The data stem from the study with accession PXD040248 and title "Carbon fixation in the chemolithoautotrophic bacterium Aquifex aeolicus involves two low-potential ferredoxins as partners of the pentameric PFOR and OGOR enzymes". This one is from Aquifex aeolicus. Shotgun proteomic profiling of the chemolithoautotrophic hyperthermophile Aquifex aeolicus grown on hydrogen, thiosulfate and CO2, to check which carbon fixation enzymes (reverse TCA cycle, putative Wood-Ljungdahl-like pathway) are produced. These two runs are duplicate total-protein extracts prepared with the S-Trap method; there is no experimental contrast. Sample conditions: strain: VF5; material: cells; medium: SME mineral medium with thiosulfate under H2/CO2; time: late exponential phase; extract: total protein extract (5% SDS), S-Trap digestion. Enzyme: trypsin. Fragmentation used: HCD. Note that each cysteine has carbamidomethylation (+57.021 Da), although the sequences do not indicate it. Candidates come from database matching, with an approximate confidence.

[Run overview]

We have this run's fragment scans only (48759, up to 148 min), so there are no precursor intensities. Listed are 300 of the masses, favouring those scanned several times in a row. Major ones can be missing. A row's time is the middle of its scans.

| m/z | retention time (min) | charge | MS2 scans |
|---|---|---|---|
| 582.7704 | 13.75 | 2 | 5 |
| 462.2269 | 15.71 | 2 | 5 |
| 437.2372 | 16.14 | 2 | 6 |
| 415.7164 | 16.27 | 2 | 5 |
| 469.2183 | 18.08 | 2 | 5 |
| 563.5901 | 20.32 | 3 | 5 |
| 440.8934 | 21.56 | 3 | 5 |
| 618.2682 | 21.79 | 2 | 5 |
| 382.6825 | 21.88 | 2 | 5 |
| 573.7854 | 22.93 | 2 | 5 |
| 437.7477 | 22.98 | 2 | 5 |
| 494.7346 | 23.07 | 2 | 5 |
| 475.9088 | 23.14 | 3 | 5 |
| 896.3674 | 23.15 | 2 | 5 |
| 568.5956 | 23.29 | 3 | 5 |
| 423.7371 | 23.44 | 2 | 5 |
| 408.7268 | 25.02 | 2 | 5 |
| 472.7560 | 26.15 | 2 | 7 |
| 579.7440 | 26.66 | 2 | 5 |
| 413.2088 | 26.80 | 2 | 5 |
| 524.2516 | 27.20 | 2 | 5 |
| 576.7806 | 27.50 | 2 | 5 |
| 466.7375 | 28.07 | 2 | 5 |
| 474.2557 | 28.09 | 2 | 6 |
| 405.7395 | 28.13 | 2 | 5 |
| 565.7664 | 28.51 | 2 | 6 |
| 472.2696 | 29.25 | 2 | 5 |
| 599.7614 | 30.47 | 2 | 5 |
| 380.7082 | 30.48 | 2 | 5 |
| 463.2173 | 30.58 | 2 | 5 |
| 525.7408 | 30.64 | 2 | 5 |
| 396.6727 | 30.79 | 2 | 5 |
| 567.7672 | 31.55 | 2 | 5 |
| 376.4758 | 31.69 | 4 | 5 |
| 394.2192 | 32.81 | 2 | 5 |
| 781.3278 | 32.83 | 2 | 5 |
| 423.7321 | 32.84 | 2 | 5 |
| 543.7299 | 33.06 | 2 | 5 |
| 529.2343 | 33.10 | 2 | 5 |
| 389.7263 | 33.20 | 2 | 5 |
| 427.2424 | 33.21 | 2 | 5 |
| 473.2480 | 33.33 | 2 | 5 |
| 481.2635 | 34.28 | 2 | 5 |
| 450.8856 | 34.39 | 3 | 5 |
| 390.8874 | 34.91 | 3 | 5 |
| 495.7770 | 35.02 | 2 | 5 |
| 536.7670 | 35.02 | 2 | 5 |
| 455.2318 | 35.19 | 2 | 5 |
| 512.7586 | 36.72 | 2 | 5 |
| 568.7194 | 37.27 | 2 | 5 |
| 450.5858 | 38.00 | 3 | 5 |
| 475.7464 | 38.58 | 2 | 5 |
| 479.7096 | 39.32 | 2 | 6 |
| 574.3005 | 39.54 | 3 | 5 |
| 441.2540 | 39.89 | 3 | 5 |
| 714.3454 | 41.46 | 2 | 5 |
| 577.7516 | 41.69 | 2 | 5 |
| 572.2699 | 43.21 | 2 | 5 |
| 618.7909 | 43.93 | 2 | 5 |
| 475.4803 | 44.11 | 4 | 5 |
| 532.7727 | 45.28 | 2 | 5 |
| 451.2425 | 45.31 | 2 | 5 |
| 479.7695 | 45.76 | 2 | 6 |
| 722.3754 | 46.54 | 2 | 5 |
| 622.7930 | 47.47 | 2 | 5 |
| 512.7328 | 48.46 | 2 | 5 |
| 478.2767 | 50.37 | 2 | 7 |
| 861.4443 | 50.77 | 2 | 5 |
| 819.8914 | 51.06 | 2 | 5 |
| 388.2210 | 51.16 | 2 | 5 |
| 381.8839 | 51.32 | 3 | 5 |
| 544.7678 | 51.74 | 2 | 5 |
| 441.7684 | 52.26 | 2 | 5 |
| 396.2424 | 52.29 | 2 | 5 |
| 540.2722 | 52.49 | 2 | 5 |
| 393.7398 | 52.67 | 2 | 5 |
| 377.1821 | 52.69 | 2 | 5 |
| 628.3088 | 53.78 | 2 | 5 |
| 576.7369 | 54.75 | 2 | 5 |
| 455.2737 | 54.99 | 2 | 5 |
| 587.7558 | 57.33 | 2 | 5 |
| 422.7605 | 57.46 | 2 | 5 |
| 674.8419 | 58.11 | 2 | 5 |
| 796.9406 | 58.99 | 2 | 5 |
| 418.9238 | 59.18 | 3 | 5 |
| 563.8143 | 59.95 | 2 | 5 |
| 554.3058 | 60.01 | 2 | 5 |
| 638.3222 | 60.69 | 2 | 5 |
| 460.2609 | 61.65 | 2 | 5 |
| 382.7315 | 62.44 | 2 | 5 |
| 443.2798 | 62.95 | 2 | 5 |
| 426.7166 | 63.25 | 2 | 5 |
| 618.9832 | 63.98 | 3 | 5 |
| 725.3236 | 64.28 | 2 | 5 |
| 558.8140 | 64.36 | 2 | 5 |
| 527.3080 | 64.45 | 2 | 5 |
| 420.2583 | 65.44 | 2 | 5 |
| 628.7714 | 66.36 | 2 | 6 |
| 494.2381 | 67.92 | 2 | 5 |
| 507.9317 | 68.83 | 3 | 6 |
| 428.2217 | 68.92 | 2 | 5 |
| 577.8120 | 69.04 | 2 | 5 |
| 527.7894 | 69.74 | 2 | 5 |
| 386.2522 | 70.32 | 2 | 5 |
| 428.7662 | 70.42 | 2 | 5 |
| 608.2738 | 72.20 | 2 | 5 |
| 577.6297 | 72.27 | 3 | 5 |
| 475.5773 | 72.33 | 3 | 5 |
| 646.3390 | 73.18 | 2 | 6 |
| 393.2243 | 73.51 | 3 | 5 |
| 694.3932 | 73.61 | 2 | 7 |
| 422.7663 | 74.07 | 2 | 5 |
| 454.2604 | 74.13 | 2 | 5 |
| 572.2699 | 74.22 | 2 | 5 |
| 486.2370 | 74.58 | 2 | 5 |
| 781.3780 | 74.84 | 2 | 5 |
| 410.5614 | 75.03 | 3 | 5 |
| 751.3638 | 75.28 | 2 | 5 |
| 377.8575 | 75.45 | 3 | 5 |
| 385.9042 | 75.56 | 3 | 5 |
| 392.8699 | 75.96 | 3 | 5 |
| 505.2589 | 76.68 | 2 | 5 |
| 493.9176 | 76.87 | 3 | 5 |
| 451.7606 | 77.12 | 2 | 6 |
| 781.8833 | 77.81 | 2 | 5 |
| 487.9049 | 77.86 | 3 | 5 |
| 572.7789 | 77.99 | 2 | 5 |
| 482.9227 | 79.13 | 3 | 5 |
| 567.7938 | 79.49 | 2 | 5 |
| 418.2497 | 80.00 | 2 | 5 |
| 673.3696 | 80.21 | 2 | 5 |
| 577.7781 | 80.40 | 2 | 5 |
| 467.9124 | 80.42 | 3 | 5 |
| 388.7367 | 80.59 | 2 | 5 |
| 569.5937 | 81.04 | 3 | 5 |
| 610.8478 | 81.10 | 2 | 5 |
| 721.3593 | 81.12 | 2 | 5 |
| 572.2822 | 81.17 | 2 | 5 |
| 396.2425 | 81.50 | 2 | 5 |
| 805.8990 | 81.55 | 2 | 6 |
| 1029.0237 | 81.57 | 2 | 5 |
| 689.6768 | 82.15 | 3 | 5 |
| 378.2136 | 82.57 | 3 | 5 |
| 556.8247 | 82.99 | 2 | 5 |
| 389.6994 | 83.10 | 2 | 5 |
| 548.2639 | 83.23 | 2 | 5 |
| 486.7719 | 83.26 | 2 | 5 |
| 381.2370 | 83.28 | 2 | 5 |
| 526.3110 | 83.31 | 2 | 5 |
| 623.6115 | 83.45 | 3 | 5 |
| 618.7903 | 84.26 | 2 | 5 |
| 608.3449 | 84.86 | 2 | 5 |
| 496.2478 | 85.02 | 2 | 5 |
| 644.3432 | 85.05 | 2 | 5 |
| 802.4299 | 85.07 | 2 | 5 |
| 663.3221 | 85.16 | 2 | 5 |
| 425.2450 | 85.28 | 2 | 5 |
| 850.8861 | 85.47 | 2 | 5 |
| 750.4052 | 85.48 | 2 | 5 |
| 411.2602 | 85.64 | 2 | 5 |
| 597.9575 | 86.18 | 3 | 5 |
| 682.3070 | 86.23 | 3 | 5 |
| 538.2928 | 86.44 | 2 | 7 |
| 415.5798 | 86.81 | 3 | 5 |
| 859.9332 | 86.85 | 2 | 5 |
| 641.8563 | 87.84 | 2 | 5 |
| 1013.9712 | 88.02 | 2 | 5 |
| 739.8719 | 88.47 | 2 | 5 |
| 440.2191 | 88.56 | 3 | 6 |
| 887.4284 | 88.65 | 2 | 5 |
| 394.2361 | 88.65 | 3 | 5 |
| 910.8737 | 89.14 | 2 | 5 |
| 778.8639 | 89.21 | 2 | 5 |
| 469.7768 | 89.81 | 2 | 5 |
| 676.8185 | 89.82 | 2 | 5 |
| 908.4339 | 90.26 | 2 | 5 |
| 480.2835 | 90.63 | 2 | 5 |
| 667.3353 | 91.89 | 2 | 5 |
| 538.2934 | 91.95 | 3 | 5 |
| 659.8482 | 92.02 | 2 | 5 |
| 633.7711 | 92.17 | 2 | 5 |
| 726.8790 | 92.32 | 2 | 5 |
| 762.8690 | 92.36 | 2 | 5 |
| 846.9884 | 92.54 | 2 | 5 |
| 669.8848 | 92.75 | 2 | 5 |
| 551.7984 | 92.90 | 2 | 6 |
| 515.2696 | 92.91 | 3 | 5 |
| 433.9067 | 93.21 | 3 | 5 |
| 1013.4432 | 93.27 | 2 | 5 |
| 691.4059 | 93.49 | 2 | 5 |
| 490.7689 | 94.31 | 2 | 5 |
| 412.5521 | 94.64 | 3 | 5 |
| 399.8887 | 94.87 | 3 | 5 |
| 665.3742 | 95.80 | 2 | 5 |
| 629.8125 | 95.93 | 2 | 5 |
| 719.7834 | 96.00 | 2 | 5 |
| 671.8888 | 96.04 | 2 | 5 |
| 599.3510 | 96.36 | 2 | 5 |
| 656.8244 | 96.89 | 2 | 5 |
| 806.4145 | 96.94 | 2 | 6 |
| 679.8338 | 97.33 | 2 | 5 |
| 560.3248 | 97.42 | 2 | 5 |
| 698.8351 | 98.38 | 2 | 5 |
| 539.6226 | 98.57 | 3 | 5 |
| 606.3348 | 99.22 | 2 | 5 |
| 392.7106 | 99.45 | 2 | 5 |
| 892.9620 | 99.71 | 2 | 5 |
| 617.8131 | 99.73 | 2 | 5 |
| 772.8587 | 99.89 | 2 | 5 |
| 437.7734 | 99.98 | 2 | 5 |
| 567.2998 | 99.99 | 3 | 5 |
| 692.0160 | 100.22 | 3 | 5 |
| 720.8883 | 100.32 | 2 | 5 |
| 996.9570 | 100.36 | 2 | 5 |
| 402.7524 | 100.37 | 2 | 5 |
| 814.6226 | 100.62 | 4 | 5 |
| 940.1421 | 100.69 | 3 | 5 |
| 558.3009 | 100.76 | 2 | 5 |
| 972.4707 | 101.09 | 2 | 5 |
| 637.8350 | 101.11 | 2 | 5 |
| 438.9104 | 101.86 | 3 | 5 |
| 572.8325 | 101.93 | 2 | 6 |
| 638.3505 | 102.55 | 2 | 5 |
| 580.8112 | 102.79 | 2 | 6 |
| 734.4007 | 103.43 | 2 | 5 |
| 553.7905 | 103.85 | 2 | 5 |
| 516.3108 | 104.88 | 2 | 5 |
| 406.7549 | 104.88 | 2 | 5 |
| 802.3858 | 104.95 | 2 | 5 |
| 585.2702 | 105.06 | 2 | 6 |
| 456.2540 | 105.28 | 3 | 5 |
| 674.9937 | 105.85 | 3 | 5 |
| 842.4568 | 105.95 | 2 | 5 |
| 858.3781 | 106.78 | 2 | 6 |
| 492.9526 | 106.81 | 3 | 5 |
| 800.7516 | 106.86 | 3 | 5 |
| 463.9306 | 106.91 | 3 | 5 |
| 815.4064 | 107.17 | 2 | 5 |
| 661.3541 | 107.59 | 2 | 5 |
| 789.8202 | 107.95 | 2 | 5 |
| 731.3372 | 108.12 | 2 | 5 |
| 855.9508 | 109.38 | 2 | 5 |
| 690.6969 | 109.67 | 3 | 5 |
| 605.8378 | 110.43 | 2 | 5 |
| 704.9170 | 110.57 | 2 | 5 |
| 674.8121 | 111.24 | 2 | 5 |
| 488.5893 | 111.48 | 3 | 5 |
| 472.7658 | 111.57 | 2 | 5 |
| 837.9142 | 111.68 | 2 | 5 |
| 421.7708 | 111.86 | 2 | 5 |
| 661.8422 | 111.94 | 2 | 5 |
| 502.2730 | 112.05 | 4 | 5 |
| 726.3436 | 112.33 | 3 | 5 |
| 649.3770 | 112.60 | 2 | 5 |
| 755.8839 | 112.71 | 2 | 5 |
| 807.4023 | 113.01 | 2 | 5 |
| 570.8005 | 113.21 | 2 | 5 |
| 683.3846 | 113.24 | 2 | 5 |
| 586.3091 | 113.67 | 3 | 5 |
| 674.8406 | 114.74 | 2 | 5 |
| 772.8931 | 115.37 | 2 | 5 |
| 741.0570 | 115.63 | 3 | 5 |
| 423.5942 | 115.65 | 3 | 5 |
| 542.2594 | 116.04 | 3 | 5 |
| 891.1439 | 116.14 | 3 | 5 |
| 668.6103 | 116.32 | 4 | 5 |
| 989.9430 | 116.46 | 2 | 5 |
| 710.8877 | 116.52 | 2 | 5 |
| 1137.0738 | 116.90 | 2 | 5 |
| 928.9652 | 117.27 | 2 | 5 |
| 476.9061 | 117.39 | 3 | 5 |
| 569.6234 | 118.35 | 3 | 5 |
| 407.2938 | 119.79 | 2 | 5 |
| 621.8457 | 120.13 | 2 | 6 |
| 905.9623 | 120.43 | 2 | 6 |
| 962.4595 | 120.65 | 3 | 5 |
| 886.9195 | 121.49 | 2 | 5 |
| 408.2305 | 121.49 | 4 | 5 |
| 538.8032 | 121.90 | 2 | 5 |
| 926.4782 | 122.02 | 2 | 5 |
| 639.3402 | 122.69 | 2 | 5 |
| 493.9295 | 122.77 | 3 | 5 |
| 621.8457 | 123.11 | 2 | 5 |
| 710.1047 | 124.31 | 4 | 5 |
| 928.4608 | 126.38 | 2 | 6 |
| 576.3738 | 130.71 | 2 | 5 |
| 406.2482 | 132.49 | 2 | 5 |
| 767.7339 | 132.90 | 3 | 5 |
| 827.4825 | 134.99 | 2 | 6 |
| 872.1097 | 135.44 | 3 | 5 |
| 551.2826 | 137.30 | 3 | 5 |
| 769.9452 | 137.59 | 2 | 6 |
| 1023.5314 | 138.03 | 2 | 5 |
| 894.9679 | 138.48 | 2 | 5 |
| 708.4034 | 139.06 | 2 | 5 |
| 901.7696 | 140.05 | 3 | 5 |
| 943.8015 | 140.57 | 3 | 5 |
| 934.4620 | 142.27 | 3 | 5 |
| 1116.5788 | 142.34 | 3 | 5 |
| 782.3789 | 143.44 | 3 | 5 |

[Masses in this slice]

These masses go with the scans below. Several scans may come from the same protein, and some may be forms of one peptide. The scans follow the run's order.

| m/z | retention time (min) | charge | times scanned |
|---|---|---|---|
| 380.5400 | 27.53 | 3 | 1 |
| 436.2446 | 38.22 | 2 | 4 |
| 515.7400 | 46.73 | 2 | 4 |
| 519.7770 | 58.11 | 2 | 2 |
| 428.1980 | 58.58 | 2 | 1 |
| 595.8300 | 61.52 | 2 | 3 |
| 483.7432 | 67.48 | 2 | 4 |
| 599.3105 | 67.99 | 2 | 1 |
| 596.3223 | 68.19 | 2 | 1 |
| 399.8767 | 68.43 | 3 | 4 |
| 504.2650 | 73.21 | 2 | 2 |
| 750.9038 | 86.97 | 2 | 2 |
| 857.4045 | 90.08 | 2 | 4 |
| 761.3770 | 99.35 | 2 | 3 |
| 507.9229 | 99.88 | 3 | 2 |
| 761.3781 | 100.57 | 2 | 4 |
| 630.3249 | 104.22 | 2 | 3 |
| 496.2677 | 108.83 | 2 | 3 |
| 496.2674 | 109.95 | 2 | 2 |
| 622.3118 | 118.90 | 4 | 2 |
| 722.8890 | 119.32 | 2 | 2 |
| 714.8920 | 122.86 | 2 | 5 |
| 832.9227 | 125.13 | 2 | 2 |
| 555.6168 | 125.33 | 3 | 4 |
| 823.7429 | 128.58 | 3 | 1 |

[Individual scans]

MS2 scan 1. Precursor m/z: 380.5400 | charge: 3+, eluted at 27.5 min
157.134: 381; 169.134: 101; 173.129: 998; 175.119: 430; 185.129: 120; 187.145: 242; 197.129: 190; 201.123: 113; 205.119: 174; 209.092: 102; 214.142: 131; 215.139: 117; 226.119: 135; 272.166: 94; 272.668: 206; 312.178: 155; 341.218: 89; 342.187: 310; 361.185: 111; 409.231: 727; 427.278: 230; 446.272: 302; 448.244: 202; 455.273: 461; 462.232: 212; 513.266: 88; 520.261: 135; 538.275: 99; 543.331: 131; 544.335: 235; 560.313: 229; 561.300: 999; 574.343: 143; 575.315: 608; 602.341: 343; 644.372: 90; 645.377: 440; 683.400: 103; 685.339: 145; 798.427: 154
Proposed peptide: RQGIFEPHR - high
Marked peaks: [(175.119, "y1 +R"), (312.178, "y2 +H"), (409.231, "y3 +P"), (205.119, "y3²⁺"), (538.275, "y4 +E"), (685.339, "y5 +F"), (798.427, "y6 +I"), (342.187, "b3 +RQG"), (455.273, "b4 +I"), (602.341, "b5 +F"), (520.261, "y4-H2O"), (427.278, "a4"), (574.343, "a5")]

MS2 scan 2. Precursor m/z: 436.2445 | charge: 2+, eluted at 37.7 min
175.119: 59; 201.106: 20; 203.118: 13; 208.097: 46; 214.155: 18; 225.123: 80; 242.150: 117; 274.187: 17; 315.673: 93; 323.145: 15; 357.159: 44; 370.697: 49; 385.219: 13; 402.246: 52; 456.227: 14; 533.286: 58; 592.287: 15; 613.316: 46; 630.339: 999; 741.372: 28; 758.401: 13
Proposed peptide: IQPMQVR - high
Marked peaks: [(175.119, "y1 +R"), (274.187, "y2 +V"), (402.246, "y3 +Q"), (533.286, "y4 +M"), (630.339, "y5 +P"), (315.673, "y5²⁺"), (758.401, "y6 +Q"), (242.150, "b2 +IQ"), (385.219, "y3-NH3"), (613.316, "y5-NH3"), (741.372, "y6-NH3"), (225.123, "b2-NH3"), (214.155, "a2"), (357.159, "internal-QPM"), (456.227, "internal-PMQV")]

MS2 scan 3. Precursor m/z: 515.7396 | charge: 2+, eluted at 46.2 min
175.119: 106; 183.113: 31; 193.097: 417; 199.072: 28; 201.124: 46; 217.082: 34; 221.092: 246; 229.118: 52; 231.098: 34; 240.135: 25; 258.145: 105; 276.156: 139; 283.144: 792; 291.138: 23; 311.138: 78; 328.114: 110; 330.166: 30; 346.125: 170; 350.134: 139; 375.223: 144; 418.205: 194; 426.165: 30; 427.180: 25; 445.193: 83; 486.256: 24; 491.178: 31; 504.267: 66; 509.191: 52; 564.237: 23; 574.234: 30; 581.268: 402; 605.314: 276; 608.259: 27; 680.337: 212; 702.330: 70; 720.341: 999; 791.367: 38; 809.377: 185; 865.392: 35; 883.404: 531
Proposed peptide: FYDTEVEK - high
Marked peaks: [(276.156, "y2 +EK"), (375.223, "y3 +V"), (504.267, "y4 +E"), (605.314, "y5 +T"), (720.341, "y6 +D"), (883.404, "y7 +Y"), (311.138, "b2 +FY"), (426.165, "b3 +D"), (258.145, "y2-H2O"), (486.256, "y4-H2O"), (702.330, "y6-H2O"), (865.392, "y7-H2O"), (283.144, "a2"), (199.072, "internal-DT-H2O"), (201.124, "internal-EV-CO"), (217.082, "internal-DT"), (229.118, "internal-EV"), (231.098, "internal-TE"), (328.114, "internal-DTE-H2O"), (330.166, "internal-TEV"), (346.125, "internal-DTE"), (445.193, "internal-DTEV"), (509.191, "internal-YDTE")]

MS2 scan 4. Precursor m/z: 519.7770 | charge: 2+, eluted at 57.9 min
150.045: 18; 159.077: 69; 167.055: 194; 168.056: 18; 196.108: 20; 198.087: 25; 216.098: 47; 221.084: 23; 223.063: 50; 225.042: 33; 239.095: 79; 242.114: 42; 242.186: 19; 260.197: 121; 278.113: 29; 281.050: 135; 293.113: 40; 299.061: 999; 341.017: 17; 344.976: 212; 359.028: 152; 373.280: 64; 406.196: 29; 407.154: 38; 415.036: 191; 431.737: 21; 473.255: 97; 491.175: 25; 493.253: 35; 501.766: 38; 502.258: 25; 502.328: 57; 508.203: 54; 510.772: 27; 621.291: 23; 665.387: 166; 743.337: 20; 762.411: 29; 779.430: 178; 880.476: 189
Proposed peptide: GTTNYEILK - high
Marked peaks: [(260.197, "y2 +LK"), (373.280, "y3 +I"), (502.328, "y4 +E"), (665.387, "y5 +Y"), (779.430, "y6 +N"), (880.476, "y7 +T"), (159.077, "b2 +GT"), (242.186, "y2-H2O"), (762.411, "y6-NH3"), (431.737, "y7-H2O²⁺"), (242.114, "b3-H2O"), (510.772, "precursor-H2O²⁺"), (406.196, "internal-YEI"), (407.154, "internal-NYE"), (508.203, "internal-TNYE")]

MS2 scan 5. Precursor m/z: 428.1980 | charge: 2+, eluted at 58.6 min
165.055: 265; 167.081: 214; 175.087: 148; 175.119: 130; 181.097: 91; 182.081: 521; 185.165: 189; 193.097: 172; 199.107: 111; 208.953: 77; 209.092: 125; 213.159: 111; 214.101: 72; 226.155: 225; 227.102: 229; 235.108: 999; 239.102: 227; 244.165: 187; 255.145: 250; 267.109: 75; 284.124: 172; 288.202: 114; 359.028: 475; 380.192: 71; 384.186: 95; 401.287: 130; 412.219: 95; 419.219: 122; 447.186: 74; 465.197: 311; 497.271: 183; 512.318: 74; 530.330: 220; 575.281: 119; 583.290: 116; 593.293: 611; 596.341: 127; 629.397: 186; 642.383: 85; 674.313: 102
Proposed peptide: DFKPEGY - fairly high
Marked peaks: [(182.081, "y1 +Y"), (239.102, "y2 +G"), (465.197, "y4 +PE"), (593.293, "y5 +K"), (674.313, "b6"), (447.186, "y4-H2O"), (575.281, "y5-H2O"), (235.108, "a2"), (284.124, "internal-PEG"), (412.219, "internal-KPEG")]

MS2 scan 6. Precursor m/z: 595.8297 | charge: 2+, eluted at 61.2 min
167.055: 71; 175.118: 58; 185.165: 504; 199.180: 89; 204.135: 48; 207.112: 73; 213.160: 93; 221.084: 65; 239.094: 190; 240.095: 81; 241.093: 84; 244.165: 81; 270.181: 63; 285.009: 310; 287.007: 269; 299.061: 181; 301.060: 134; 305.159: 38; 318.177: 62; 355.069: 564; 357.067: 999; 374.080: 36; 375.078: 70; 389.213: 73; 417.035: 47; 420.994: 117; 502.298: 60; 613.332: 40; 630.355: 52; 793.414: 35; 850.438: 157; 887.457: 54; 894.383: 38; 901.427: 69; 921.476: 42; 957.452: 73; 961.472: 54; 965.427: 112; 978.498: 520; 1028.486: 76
Proposed peptide: VIGAGYQLANGK - high
Marked peaks: [(204.135, "y2 +GK"), (318.177, "y3 +N"), (389.213, "y4 +A"), (502.298, "y5 +L"), (630.355, "y6 +Q"), (793.414, "y7 +Y"), (850.438, "y8 +G"), (921.476, "y9 +A"), (978.498, "y10 +G"), (213.160, "b2 +VI"), (270.181, "b3 +G"), (613.332, "y6-NH3"), (961.472, "y10-NH3"), (185.165, "a2")]

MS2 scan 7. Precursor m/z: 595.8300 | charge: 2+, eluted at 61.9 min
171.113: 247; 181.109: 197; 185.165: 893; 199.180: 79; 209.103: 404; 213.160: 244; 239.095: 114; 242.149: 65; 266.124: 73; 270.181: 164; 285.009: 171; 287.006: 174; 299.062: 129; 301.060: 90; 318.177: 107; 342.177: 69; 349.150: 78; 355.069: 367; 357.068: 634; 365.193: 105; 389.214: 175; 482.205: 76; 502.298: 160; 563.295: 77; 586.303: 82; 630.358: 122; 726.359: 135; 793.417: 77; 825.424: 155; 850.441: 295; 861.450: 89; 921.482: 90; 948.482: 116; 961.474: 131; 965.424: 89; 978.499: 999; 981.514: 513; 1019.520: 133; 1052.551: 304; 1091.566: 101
Same precursor as scan 6. Shared peaks include that scan's y3, y4, y5, y6, y7, y8, y9 and y10.
Proposed peptide: VIGAGYQLANGK - high
Marked peaks: [(318.177, "y3 +NGK"), (389.214, "y4 +A"), (502.298, "y5 +L"), (630.358, "y6 +Q"), (793.417, "y7 +Y"), (850.441, "y8 +G"), (921.482, "y9 +A"), (978.499, "y10 +G"), (213.160, "b2 +VI"), (270.181, "b3 +G"), (961.474, "y10-NH3"), (185.165, "a2"), (171.113, "internal-IG"), (242.149, "internal-QL"), (349.150, "internal-GYQ")]

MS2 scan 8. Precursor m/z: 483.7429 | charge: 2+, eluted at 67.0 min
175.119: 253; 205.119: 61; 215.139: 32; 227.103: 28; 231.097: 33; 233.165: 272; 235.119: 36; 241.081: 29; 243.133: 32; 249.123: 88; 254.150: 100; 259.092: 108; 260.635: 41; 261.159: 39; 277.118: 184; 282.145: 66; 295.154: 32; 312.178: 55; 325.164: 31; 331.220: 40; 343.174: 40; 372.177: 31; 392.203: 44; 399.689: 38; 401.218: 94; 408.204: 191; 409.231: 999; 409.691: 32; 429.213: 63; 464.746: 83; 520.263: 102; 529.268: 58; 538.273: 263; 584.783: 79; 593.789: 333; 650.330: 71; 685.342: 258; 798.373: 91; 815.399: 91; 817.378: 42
Relative to scan 1, this peptide measures about 173.13 Da lighter. The peaks in common include scan 1's y1, y2, y3, y4 and y5. Shifted by that mass: scan 1's b4 to 282.145 (b3 here), b5 to 429.213 (b4 here).
Proposed peptide: (pyro)-QGIFEPHR - high
Marked peaks: [(175.119, "y1 +R"), (312.178, "y2 +H"), (409.231, "y3 +P"), (538.273, "y4 +E"), (685.342, "y5 +F"), (343.174, "y5²⁺"), (282.145, "b3 +(pyro)-QGI"), (429.213, "b4 +F"), (295.154, "y2-NH3"), (392.203, "y3-NH3"), (520.263, "y4-H2O"), (260.635, "y4-H2O²⁺"), (254.150, "a3"), (401.218, "a4"), (227.103, "internal-EP"), (233.165, "internal-IF-CO"), (235.119, "internal-PH"), (249.123, "internal-FE-CO"), (261.159, "internal-IF"), (277.118, "internal-FE")]

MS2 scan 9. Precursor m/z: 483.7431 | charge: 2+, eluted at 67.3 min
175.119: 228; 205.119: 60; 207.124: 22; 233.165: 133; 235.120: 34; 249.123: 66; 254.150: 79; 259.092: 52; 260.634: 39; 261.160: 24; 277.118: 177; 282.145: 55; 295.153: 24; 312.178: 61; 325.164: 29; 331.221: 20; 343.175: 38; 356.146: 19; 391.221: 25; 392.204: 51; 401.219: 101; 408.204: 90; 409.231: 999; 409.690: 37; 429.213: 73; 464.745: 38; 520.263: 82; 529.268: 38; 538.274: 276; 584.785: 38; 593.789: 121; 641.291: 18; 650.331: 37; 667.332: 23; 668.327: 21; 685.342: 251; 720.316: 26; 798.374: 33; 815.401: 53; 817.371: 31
The same precursor as scan 8 and at about the same time. Shared peaks include that scan's b3, b4, y1, y2, y3, y4, y5 and y5²⁺.
Proposed peptide: (pyro)-QGIFEPHR - high
Marked peaks: [(175.119, "y1 +R"), (312.178, "y2 +H"), (409.231, "y3 +P"), (538.274, "y4 +E"), (685.342, "y5 +F"), (343.175, "y5²⁺"), (282.145, "b3 +(pyro)-QGI"), (429.213, "b4 +F"), (295.153, "y2-NH3"), (391.221, "y3-H2O"), (392.204, "y3-NH3"), (520.263, "y4-H2O"), (260.634, "y4-H2O²⁺"), (667.332, "y5-H2O"), (254.150, "a3"), (401.219, "a4"), (207.124, "internal-PH-CO"), (233.165, "internal-IF-CO"), (235.120, "internal-PH"), (249.123, "internal-FE-CO"), (261.160, "internal-IF"), (277.118, "internal-FE")]

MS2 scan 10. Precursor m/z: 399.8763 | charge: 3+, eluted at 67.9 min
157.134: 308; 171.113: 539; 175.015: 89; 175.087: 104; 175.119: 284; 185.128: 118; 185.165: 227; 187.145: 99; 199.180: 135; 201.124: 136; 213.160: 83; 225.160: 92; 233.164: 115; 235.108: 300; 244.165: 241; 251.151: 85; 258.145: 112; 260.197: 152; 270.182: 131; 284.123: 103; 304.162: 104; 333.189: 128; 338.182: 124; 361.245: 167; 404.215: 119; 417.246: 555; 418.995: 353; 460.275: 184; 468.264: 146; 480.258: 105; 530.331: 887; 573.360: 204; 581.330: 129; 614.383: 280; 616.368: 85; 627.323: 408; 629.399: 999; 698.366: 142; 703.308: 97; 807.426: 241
Proposed peptide: DFKPEGYTLK - fairly high
Marked peaks: [(260.197, "y2 +LK"), (361.245, "y3 +T"), (581.330, "y5 +GY"), (807.426, "y7 +PE"), (404.215, "y7²⁺"), (468.264, "y8²⁺ +K"), (235.108, "a2")]
Probable co-eluting peptide: GIVLIER, charge 2, m/z 400.25; its peaks: b2 171.113, y1 175.119, b3 270.182, y2 304.162, y3 417.246, y4 530.331, y5 629.399

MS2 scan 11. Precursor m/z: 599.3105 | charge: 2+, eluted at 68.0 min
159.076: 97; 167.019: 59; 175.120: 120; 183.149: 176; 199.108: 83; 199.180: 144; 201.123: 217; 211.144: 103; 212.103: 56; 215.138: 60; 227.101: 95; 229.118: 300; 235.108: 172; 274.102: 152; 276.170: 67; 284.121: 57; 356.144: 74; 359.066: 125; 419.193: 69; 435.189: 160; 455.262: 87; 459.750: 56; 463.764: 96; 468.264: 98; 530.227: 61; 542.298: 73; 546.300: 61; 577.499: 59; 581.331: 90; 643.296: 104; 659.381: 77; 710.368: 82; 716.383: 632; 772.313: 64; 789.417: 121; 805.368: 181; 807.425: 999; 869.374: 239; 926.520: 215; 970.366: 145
Same neutral mass as scan 10, at another charge and at about the same time. Recurring here: scan 10's y5, y7 and y8²⁺.
Proposed peptide: DFKPEGYTLK - high
Marked peaks: [(581.331, "y5"), (710.368, "y6 +E"), (807.425, "y7 +P"), (468.264, "y8²⁺ +K"), (419.193, "b7²⁺"), (789.417, "y7-H2O"), (459.750, "y8-NH3²⁺"), (235.108, "a2")]

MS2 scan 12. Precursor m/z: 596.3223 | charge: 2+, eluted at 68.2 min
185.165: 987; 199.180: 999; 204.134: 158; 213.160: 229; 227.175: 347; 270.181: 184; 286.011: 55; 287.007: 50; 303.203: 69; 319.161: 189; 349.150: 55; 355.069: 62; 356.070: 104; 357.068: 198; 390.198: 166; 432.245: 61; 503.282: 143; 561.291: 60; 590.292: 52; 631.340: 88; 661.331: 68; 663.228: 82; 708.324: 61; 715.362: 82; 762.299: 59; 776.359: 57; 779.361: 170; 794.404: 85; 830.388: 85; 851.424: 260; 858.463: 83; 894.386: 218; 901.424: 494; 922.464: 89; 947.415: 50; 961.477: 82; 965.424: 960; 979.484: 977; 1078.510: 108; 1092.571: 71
Against scan 7, the neutral mass is about 0.98 Da heavier. Shared peaks include scan 7's b2 and b3. Shifted by that mass: scan 7's y3 to 319.161, y4 to 390.198, y5 to 503.282, y6 to 631.340, y7 to 794.404.
Proposed peptide: VIGAGYQLAN(deam)GK - high
Marked peaks: [(204.134, "y2 +GK"), (319.161, "y3 +N(deam)"), (390.198, "y4 +A"), (503.282, "y5 +L"), (631.340, "y6 +Q"), (794.404, "y7 +Y"), (851.424, "y8 +G"), (922.464, "y9 +A"), (979.484, "y10 +G"), (1092.571, "y11 +I"), (213.160, "b2 +VI"), (270.181, "b3 +G"), (185.165, "a2"), (349.150, "internal-GYQ")]

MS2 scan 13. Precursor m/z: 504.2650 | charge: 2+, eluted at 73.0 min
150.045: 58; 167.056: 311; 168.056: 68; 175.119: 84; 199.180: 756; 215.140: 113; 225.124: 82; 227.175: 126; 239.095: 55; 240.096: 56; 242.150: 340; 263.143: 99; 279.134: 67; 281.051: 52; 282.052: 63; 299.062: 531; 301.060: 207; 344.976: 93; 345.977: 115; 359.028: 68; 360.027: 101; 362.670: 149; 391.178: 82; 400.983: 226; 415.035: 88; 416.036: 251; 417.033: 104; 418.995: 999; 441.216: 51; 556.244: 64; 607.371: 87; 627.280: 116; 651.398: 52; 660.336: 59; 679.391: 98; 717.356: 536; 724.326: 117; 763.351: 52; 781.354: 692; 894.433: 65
Proposed peptide: LIGPADM(ox)FK - high
Marked peaks: [(441.216, "y3 +M(ox)FK"), (556.244, "y4 +D"), (627.280, "y5 +A"), (724.326, "y6 +P"), (362.670, "y6²⁺"), (781.354, "y7 +G"), (391.178, "y7²⁺"), (894.433, "y8 +I"), (227.175, "b2 +LI"), (660.336, "y6-CH4SO"), (717.356, "y7-CH4SO"), (763.351, "y7-H2O"), (199.180, "a2")]

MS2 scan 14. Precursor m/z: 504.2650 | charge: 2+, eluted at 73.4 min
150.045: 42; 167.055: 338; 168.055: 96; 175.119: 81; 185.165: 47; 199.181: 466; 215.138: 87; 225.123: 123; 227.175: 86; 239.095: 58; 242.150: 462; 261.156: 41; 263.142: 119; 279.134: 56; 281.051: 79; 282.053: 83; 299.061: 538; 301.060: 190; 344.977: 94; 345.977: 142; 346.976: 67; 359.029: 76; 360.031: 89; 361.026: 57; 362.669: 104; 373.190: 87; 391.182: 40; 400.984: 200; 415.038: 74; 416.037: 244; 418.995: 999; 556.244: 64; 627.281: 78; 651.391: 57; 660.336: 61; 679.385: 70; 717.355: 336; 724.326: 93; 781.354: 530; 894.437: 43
The same precursor as scan 13 and at about the same time. Recurring here: that scan's b2, y4, y5, y6, y6²⁺, y7, y7²⁺ and y8.
Proposed peptide: LIGPADM(ox)FK - high
Marked peaks: [(556.244, "y4"), (627.281, "y5 +A"), (724.326, "y6 +P"), (362.669, "y6²⁺"), (781.354, "y7 +G"), (391.182, "y7²⁺"), (894.437, "y8 +I"), (227.175, "b2 +LI"), (660.336, "y6-CH4SO"), (717.355, "y7-CH4SO"), (199.181, "a2")]

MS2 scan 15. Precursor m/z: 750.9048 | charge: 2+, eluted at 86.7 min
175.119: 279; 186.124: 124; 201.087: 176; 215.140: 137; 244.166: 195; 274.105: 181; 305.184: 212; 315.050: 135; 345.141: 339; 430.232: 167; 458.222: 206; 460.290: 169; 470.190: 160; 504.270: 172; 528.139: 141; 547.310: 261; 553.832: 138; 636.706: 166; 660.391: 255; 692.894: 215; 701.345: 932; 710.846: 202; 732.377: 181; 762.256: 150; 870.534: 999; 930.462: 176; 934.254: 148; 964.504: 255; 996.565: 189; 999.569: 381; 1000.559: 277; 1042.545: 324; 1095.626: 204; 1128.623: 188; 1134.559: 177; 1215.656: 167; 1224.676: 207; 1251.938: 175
Proposed peptide: not identified
Part of the spectrum fits: IGNSEEPIIIETGK, charge 2, m/z 750.41; its peaks: y3 305.184, y5 547.310, y6 660.391, y8 870.534, y9 999.569

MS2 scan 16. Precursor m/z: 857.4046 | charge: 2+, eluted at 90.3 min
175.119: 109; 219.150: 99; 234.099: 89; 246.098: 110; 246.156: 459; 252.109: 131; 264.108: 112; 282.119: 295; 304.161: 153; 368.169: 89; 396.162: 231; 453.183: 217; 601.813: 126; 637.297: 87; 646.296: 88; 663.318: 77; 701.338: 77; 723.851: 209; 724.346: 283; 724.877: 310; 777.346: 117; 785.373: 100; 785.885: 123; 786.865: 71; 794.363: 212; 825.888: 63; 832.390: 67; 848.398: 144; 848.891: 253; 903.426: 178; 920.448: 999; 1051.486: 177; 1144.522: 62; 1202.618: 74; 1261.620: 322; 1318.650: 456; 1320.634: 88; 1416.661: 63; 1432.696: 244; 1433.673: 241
Proposed peptide: GSHNGPLMPVSFEDAR - high
Marked peaks: [(175.119, "y1 +R"), (246.156, "y2 +A"), (637.297, "y5 +FED"), (920.448, "y8 +PVS"), (1051.486, "y9 +M"), (1261.620, "y11 +PL"), (1318.650, "y12 +G"), (1432.696, "y13 +N"), (785.373, "y14²⁺ +H"), (282.119, "b3 +GSH"), (396.162, "b4 +N"), (453.183, "b5 +G"), (663.318, "b7 +PL"), (794.363, "b8 +M"), (903.426, "y8-NH3"), (264.108, "b3-H2O"), (646.296, "b7-NH3"), (368.169, "a4"), (848.398, "precursor-H2O²⁺"), (848.891, "precursor-NH3²⁺"), (252.109, "internal-HN")]

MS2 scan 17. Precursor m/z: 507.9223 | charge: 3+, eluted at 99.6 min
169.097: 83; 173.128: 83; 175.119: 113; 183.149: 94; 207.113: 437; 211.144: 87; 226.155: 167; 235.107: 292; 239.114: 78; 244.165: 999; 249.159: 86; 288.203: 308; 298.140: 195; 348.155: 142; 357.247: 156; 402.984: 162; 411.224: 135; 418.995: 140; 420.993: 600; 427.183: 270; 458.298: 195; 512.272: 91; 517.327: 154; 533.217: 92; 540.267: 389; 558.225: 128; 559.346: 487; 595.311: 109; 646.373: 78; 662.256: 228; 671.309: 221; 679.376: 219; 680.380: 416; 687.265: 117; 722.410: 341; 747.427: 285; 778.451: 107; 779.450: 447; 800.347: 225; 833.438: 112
Proposed peptide: LPAEEMEYTTLPK - high
Marked peaks: [(244.165, "y2 +PK"), (357.247, "y3 +L"), (458.298, "y4 +T"), (559.346, "y5 +T"), (722.410, "y6 +Y"), (211.144, "b2 +LP"), (411.224, "b4 +AE"), (540.267, "b5 +E"), (671.309, "b6 +M"), (800.347, "b7 +E"), (226.155, "y2-H2O"), (833.438, "y7-H2O"), (183.149, "a2"), (512.272, "a5"), (298.140, "internal-PAE"), (427.183, "internal-PAEE"), (558.225, "internal-PAEEM"), (687.265, "internal-PAEEME")]

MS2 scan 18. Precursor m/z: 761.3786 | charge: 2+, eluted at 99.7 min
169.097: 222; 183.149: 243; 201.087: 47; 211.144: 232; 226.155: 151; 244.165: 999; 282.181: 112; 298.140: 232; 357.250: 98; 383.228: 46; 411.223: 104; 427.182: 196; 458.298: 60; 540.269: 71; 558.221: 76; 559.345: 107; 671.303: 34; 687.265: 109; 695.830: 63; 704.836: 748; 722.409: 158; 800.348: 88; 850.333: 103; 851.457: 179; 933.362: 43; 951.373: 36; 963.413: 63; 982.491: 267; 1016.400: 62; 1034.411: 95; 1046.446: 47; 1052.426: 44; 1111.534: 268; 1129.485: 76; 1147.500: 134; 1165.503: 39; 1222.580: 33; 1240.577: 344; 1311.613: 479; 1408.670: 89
Same neutral mass as scan 17, at another charge and at about the same time. Shared peaks include that scan's b5, b6, b7, y2, y3, y4, y5 and y6.
Proposed peptide: LPAEEMEYTTLPK - high
Marked peaks: [(244.165, "y2 +PK"), (357.250, "y3 +L"), (458.298, "y4 +T"), (559.345, "y5 +T"), (722.409, "y6 +Y"), (851.457, "y7 +E"), (982.491, "y8 +M"), (1111.534, "y9 +E"), (1240.577, "y10 +E"), (1311.613, "y11 +A"), (1408.670, "y12 +P"), (704.836, "y12²⁺"), (211.144, "b2 +LP"), (282.181, "b3 +A"), (411.223, "b4 +E"), (540.269, "b5 +E"), (671.303, "b6 +M"), (800.348, "b7 +E"), (963.413, "b8 +Y"), (1165.503, "b10 +TT"), (226.155, "y2-H2O"), (695.830, "y12-H2O²⁺"), (1046.446, "b9-H2O"), (1147.500, "b10-H2O"), (183.149, "a2"), (383.228, "a4"), (169.097, "internal-PA"), (201.087, "internal-AE"), (298.140, "internal-PAE"), (427.182, "internal-PAEE"), (558.221, "internal-PAEEM"), (687.265, "internal-PAEEME")]

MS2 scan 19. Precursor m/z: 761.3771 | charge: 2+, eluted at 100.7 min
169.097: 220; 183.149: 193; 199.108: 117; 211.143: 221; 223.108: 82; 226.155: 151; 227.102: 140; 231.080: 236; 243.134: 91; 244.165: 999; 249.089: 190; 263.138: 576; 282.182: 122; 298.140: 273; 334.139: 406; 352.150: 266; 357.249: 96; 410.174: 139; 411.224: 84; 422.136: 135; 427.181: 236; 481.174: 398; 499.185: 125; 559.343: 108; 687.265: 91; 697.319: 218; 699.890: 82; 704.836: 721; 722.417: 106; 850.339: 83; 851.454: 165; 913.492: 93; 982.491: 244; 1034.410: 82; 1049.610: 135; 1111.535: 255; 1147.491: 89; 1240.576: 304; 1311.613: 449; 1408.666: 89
The same precursor as scan 18. The peaks in common include that scan's y5, y7, y8, y9, y10, y11, y12 and y12²⁺.
Proposed peptide: LPAEEMEYTTLPK - high
Marked peaks: [(244.165, "y2 +PK"), (357.249, "y3 +L"), (559.343, "y5 +TT"), (851.454, "y7 +EY"), (982.491, "y8 +M"), (1111.535, "y9 +E"), (1240.576, "y10 +E"), (1311.613, "y11 +A"), (1408.666, "y12 +P"), (704.836, "y12²⁺"), (211.143, "b2 +LP"), (282.182, "b3 +A"), (411.224, "b4 +E"), (226.155, "y2-H2O"), (1147.491, "b10-H2O"), (183.149, "a2"), (169.097, "internal-PA"), (298.140, "internal-PAE"), (427.181, "internal-PAEE"), (687.265, "internal-PAEEME")]

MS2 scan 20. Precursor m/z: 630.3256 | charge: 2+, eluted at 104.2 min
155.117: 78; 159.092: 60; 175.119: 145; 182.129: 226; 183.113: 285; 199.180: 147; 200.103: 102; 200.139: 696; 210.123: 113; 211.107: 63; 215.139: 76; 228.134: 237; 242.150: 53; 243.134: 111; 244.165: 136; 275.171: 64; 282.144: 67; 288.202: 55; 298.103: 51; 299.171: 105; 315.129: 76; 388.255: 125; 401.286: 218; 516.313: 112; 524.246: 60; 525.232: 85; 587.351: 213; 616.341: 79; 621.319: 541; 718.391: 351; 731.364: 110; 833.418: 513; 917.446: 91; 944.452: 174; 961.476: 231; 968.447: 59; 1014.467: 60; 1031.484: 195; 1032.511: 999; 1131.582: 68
Proposed peptide: QVAQDMADILR - high
Marked peaks: [(175.119, "y1 +R"), (288.202, "y2 +L"), (401.286, "y3 +I"), (516.313, "y4 +D"), (587.351, "y5 +A"), (718.391, "y6 +M"), (833.418, "y7 +D"), (961.476, "y8 +Q"), (1032.511, "y9 +A"), (1131.582, "y10 +V"), (228.134, "b2 +QV"), (299.171, "b3 +A"), (944.452, "y8-NH3"), (210.123, "b2-H2O"), (211.107, "b2-NH3"), (282.144, "b3-NH3"), (524.246, "b5-H2O"), (525.232, "b5-NH3"), (200.139, "a2"), (621.319, "precursor-H2O²⁺"), (200.103, "internal-AQ"), (315.129, "internal-AQD")]

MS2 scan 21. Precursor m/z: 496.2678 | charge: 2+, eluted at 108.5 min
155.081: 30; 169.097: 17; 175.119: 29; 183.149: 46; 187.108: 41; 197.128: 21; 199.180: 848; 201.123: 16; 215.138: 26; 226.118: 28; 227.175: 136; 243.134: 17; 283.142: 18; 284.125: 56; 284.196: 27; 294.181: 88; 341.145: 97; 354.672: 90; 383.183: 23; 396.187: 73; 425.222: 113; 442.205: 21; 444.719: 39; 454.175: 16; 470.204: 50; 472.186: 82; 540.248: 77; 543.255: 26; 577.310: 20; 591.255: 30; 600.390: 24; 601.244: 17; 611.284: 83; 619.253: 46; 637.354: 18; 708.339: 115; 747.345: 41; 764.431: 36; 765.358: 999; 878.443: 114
Compared with scan 13, this peptide measures about 15.99 Da lighter. Shared peaks include that scan's b2. Moved by the same mass, divided by the ion's charge: that scan's y3 to 425.222, y4 to 540.248, y5 to 611.284, y6 to 708.339, y6²⁺ to 354.672.
Proposed peptide: LIGPADMFK - high
Marked peaks: [(294.181, "y2 +FK"), (425.222, "y3 +M"), (540.248, "y4 +D"), (611.284, "y5 +A"), (708.339, "y6 +P"), (354.672, "y6²⁺"), (765.358, "y7 +G"), (383.183, "y7²⁺"), (878.443, "y8 +I"), (227.175, "b2 +LI"), (284.196, "b3 +G"), (747.345, "y7-H2O"), (199.180, "a2"), (155.081, "internal-GP"), (169.097, "internal-PA"), (226.118, "internal-GPA"), (284.125, "internal-PAD"), (341.145, "internal-GPAD")]

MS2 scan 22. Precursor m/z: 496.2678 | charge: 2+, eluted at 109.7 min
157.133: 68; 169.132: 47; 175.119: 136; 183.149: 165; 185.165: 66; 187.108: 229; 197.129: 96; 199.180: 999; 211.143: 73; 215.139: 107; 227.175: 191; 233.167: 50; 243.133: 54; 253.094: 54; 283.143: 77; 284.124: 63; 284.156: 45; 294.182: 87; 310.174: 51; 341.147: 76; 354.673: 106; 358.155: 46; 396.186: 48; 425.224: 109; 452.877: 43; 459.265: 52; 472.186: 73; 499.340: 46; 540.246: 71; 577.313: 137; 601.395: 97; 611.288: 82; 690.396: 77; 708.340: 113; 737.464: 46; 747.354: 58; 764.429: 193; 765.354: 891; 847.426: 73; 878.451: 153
The same precursor as scan 21. Recurring here: that scan's y2, y3, y4, y5, y6, y6²⁺, y7 and y8.
Proposed peptide: LIGPADMFK - high
Marked peaks: [(294.182, "y2 +FK"), (425.224, "y3 +M"), (540.246, "y4 +D"), (611.288, "y5 +A"), (708.340, "y6 +P"), (354.673, "y6²⁺"), (765.354, "y7 +G"), (878.451, "y8 +I"), (227.175, "b2 +LI"), (747.354, "y7-H2O"), (199.180, "a2"), (284.124, "internal-PAD"), (341.147, "internal-GPAD")]

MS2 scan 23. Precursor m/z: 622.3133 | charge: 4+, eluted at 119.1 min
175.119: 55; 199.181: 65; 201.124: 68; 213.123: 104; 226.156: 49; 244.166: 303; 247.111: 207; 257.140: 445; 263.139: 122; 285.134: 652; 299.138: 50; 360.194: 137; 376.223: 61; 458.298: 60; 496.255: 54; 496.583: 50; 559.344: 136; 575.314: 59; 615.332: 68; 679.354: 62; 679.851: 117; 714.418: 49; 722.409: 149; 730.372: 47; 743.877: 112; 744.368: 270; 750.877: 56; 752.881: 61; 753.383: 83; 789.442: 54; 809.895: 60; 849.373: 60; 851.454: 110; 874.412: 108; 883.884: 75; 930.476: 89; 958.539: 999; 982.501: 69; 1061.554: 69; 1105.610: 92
Against scan 17, this peptide measures about 964.48 Da heavier. Recurring here: scan 17's y2, y4, y5 and y6.
Proposed peptide: QGIFEPHRLPAEEMEYTTLPK - fairly high
Marked peaks: [(244.166, "y2 +PK"), (458.298, "y4 +TL"), (559.344, "y5 +T"), (722.409, "y6 +Y"), (851.454, "y7 +E"), (982.501, "y8 +M"), (360.194, "b9³⁺"), (752.881, "b13²⁺"), (226.156, "y2-H2O"), (1061.554, "b9-NH3"), (615.332, "b11-NH3²⁺"), (679.354, "b12-H2O²⁺"), (679.851, "b12-NH3²⁺"), (743.877, "b13-H2O²⁺"), (744.368, "b13-NH3²⁺"), (809.895, "b14-NH3²⁺"), (874.412, "b15-NH3²⁺"), (753.383, "b13²⁺ M+1")]

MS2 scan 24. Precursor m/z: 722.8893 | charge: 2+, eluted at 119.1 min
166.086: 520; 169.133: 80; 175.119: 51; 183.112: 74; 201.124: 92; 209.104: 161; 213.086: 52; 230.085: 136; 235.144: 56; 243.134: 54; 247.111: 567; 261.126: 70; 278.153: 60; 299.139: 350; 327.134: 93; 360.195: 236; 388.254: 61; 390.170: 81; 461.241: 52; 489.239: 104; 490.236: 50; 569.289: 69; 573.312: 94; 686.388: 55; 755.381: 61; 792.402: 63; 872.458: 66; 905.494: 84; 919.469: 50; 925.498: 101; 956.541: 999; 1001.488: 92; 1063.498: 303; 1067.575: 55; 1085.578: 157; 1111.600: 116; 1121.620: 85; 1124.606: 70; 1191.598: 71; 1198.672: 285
Proposed peptide: VM(ox)LEPSEIAALGAK - fairly high
Marked peaks: [(388.254, "y4"), (956.541, "y10"), (1085.578, "y11 +E"), (1198.672, "y12 +L"), (247.111, "b2 +VM(ox)"), (360.195, "b3 +L"), (489.239, "b4 +E"), (201.124, "y2-NH3"), (1067.575, "y11-H2O"), (183.112, "b2-CH4SO"), (461.241, "a4"), (243.134, "internal-LE"), (261.126, "internal-M(ox)L"), (390.170, "internal-M(ox)LE"), (569.289, "internal-PSEIAA")]

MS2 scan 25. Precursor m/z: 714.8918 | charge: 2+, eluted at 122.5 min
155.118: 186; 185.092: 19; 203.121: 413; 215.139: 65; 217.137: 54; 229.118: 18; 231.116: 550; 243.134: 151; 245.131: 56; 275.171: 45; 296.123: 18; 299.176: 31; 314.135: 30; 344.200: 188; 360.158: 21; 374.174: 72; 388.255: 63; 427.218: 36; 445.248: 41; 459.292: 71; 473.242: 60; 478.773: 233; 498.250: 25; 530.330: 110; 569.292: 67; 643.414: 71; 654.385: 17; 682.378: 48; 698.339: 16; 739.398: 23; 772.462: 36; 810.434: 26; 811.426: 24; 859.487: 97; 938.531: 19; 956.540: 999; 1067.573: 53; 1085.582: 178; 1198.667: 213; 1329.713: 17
Relative to scan 24, this peptide measures about 16.00 Da lighter. Recurring here: that scan's y4, y10, y11 and y12. Moved by the same mass: scan 24's b2 to 231.116, b3 to 344.200, b4 to 473.242.
Proposed peptide: VMLEPSEIAALGAK - high
Marked peaks: [(275.171, "y3 +GAK"), (388.255, "y4 +L"), (459.292, "y5 +A"), (530.330, "y6 +A"), (643.414, "y7 +I"), (772.462, "y8 +E"), (859.487, "y9 +S"), (956.540, "y10 +P"), (478.773, "y10²⁺"), (1085.582, "y11 +E"), (1198.667, "y12 +L"), (1329.713, "y13 +M"), (231.116, "b2 +VM"), (344.200, "b3 +L"), (473.242, "b4 +E"), (938.531, "y10-H2O"), (1067.573, "y11-H2O"), (203.121, "a2"), (445.248, "a4"), (185.092, "internal-PS"), (215.139, "internal-LE-CO"), (217.137, "internal-ML-CO"), (243.134, "internal-LE"), (245.131, "internal-ML"), (296.123, "internal-EPS-H2O"), (314.135, "internal-EPS"), (374.174, "internal-MLE"), (427.218, "internal-LEPS"), (569.292, "internal-PSEIAA")]

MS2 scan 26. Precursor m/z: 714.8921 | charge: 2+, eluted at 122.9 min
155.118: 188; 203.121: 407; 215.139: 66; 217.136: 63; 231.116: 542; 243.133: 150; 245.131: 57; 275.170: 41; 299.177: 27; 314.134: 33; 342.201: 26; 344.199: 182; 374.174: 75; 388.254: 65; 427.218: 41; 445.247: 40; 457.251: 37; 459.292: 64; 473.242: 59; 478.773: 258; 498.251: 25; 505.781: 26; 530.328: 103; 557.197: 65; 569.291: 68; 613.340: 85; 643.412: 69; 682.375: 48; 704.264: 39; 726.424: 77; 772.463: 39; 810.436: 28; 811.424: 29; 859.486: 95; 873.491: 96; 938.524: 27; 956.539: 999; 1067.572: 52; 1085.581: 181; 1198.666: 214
The same precursor as scan 25 and at about the same time. Recurring here: that scan's y5, y6, y7, y9, y10, y10²⁺, y11 and y12.
Proposed peptide: VMLEPSEIAALGAK - high
Marked peaks: [(275.170, "y3 +GAK"), (388.254, "y4 +L"), (459.292, "y5 +A"), (530.328, "y6 +A"), (643.412, "y7 +I"), (859.486, "y9 +SE"), (956.539, "y10 +P"), (478.773, "y10²⁺"), (1085.581, "y11 +E"), (1198.666, "y12 +L"), (231.116, "b2 +VM"), (344.199, "b3 +L"), (473.242, "b4 +E"), (938.524, "y10-H2O"), (1067.572, "y11-H2O"), (203.121, "a2"), (445.247, "a4"), (215.139, "internal-LE-CO"), (217.136, "internal-ML-CO"), (243.133, "internal-LE"), (245.131, "internal-ML"), (314.134, "internal-EPS"), (374.174, "internal-MLE"), (427.218, "internal-LEPS"), (498.251, "internal-PSEIA"), (569.291, "internal-PSEIAA")]

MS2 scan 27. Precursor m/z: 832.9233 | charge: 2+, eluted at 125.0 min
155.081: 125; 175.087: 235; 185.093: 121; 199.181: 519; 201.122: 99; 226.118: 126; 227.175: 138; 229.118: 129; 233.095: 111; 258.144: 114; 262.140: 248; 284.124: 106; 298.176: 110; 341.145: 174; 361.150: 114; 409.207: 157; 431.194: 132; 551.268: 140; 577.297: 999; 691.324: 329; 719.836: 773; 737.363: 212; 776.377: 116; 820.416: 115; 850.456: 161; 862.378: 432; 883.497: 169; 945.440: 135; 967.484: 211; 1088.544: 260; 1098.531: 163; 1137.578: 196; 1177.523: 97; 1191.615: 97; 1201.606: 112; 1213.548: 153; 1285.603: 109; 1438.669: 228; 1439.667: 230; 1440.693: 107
Compared with scan 21, the neutral mass is about 673.31 Da heavier. Shared peaks include scan 21's b2. Moved by the same mass, divided by the ion's charge: that scan's y2 to 967.484 (y8 here), y3 to 1098.531 (y9 here), y4 to 1213.548 (y10 here), y6²⁺ to 691.324 (y12²⁺ here), y7 to 1438.669 (y13 here).
Proposed peptide: LIGPADMFKDPAFDK - high
Marked peaks: [(262.140, "y2 +DK"), (409.207, "y3 +F"), (577.297, "y5 +PA"), (820.416, "y7 +KD"), (967.484, "y8 +F"), (1098.531, "y9 +M"), (1213.548, "y10 +D"), (691.324, "y12²⁺ +PA"), (1438.669, "y13 +G"), (719.836, "y13²⁺"), (776.377, "y14²⁺ +I"), (227.175, "b2 +LI"), (1088.544, "b10"), (199.181, "a2"), (155.081, "internal-GP"), (226.118, "internal-GPA"), (284.124, "internal-PAD"), (341.145, "internal-GPAD"), (431.194, "internal-DPAF"), (1439.667, "y13 M+1")]

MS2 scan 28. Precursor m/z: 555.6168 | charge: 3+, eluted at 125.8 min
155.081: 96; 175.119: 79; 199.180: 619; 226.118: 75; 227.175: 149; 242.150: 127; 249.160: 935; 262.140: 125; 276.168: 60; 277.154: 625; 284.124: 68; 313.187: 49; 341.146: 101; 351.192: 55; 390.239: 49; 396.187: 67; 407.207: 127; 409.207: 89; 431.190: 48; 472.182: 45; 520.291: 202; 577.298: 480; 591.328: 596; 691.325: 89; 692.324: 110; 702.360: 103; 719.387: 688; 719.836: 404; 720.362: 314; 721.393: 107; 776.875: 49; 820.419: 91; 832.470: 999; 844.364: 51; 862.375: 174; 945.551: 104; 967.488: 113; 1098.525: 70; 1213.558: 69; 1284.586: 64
Same neutral mass as scan 27, in a different charge state. Shared peaks include scan 27's y3, y5, y7, y8, y9, y10, y12²⁺ and y13²⁺.
Proposed peptide: LIGPADMFKDPAFDK - high
Marked peaks: [(262.140, "y2 +DK"), (409.207, "y3 +F"), (577.298, "y5 +PA"), (692.324, "y6 +D"), (820.419, "y7 +K"), (967.488, "y8 +F"), (1098.525, "y9 +M"), (1213.558, "y10 +D"), (1284.586, "y11 +A"), (691.325, "y12²⁺ +P"), (719.836, "y13²⁺ +G"), (227.175, "b2 +LI"), (702.360, "b13²⁺"), (199.180, "a2"), (226.118, "internal-GPA"), (284.124, "internal-PAD"), (341.146, "internal-GPAD"), (431.190, "internal-DPAF")]
Probable co-eluting peptide: YLLQALMTR, charge 2, m/z 554.81; its peaks: y1 175.119, y2 276.168, b2 277.154, b3 390.239, y3 407.207, y4 520.291, y5 591.328, y6 719.387, y7 832.470, y8 945.551

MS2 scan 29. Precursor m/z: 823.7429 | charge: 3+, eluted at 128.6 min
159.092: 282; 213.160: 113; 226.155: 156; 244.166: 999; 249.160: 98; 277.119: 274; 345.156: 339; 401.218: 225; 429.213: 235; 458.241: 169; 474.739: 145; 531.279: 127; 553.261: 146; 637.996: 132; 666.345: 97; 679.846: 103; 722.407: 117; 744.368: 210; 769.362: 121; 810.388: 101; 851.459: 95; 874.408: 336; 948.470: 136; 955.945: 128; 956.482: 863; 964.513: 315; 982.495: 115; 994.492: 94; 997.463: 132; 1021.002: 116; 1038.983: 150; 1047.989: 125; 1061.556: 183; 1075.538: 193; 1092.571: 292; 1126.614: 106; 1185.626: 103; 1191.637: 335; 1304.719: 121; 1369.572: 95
Compared with scan 23, this peptide measures about 17.02 Da lighter. Recurring here: scan 23's y2, y6, y7 and y8. Moved by the same mass, divided by the ion's charge: scan 23's b13²⁺ to 744.368.
Proposed peptide: (pyro)-QGIFEPHRLPAEEMEYTTLPK - high
Marked peaks: [(244.166, "y2 +PK"), (722.407, "y6"), (851.459, "y7 +E"), (982.495, "y8 +M"), (956.482, "y16²⁺"), (1021.002, "y17²⁺ +E"), (429.213, "b4"), (948.470, "b8"), (474.739, "b8²⁺"), (1061.556, "b9 +L"), (531.279, "b9²⁺"), (679.846, "b12²⁺ +PAE"), (744.368, "b13²⁺ +E"), (874.408, "b15²⁺ +ME"), (955.945, "b16²⁺ +Y"), (226.155, "y2-H2O"), (997.463, "b17-H2O²⁺"), (1047.989, "b18-H2O²⁺"), (401.218, "a4"), (277.119, "internal-FE")]

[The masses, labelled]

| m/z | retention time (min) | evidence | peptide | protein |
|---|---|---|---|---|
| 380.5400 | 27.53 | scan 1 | RQGIFEPHR | fbp |
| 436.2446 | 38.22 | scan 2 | IQPMQVR | petA |
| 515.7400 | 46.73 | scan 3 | FYDTEVEK | fbp |
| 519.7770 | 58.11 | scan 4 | GTTNYEILK | petA |
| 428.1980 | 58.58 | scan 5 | DFKPEGY | petA |
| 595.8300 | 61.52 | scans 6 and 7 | VIGAGYQLANGK | fbp |
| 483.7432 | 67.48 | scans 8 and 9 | (pyro)-QGIFEPHR | fbp |
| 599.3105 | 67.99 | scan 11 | DFKPEGYTLK | petA |
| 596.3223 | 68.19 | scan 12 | VIGAGYQLAN(deam)GK | fbp |
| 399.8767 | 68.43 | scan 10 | DFKPEGYTLK | petA |
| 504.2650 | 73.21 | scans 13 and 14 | LIGPADM(ox)FK | fbp |
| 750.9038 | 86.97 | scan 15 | no label | - |
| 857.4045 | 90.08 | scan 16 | GSHNGPLMPVSFEDAR | fbp |
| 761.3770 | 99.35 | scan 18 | LPAEEMEYTTLPK | fbp |
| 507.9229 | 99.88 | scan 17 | LPAEEMEYTTLPK | fbp |
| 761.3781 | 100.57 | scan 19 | LPAEEMEYTTLPK | fbp |
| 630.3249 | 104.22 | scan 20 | QVAQDMADILR | fbp |
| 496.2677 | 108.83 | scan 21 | LIGPADMFK | fbp |
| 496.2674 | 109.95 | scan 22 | LIGPADMFK | fbp |
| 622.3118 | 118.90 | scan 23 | QGIFEPHRLPAEEMEYTTLPK | fbp |
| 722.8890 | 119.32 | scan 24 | VM(ox)LEPSEIAALGAK | petA |
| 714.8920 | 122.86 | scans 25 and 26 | VMLEPSEIAALGAK | petA |
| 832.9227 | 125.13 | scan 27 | LIGPADMFKDPAFDK | fbp |
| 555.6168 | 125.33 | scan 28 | LIGPADMFKDPAFDK | fbp |
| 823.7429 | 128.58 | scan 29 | (pyro)-QGIFEPHRLPAEEMEYTTLPK | fbp |

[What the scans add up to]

- Scans 1, 3, 6, 7, 8, 9, 12, 13, 14, 16, 17, 18, 19, 20, 21, 22, 23, 27, 28 and 29: 10 peptides of Fructose-1,6-bisphosphate aldolase/phosphatase (fbp, O67659). These scans cover residues 266-281, 291-317, 320-352 and 361-368 of its 381 residues.
- Scans 2, 4, 5, 10, 11, 24, 25 and 26: 5 peptides of Rieske-I iron sulfur protein (petA, O66460). These scans cover residues 31-44, 52-58, 75-84 and 92-100 of its 181 residues.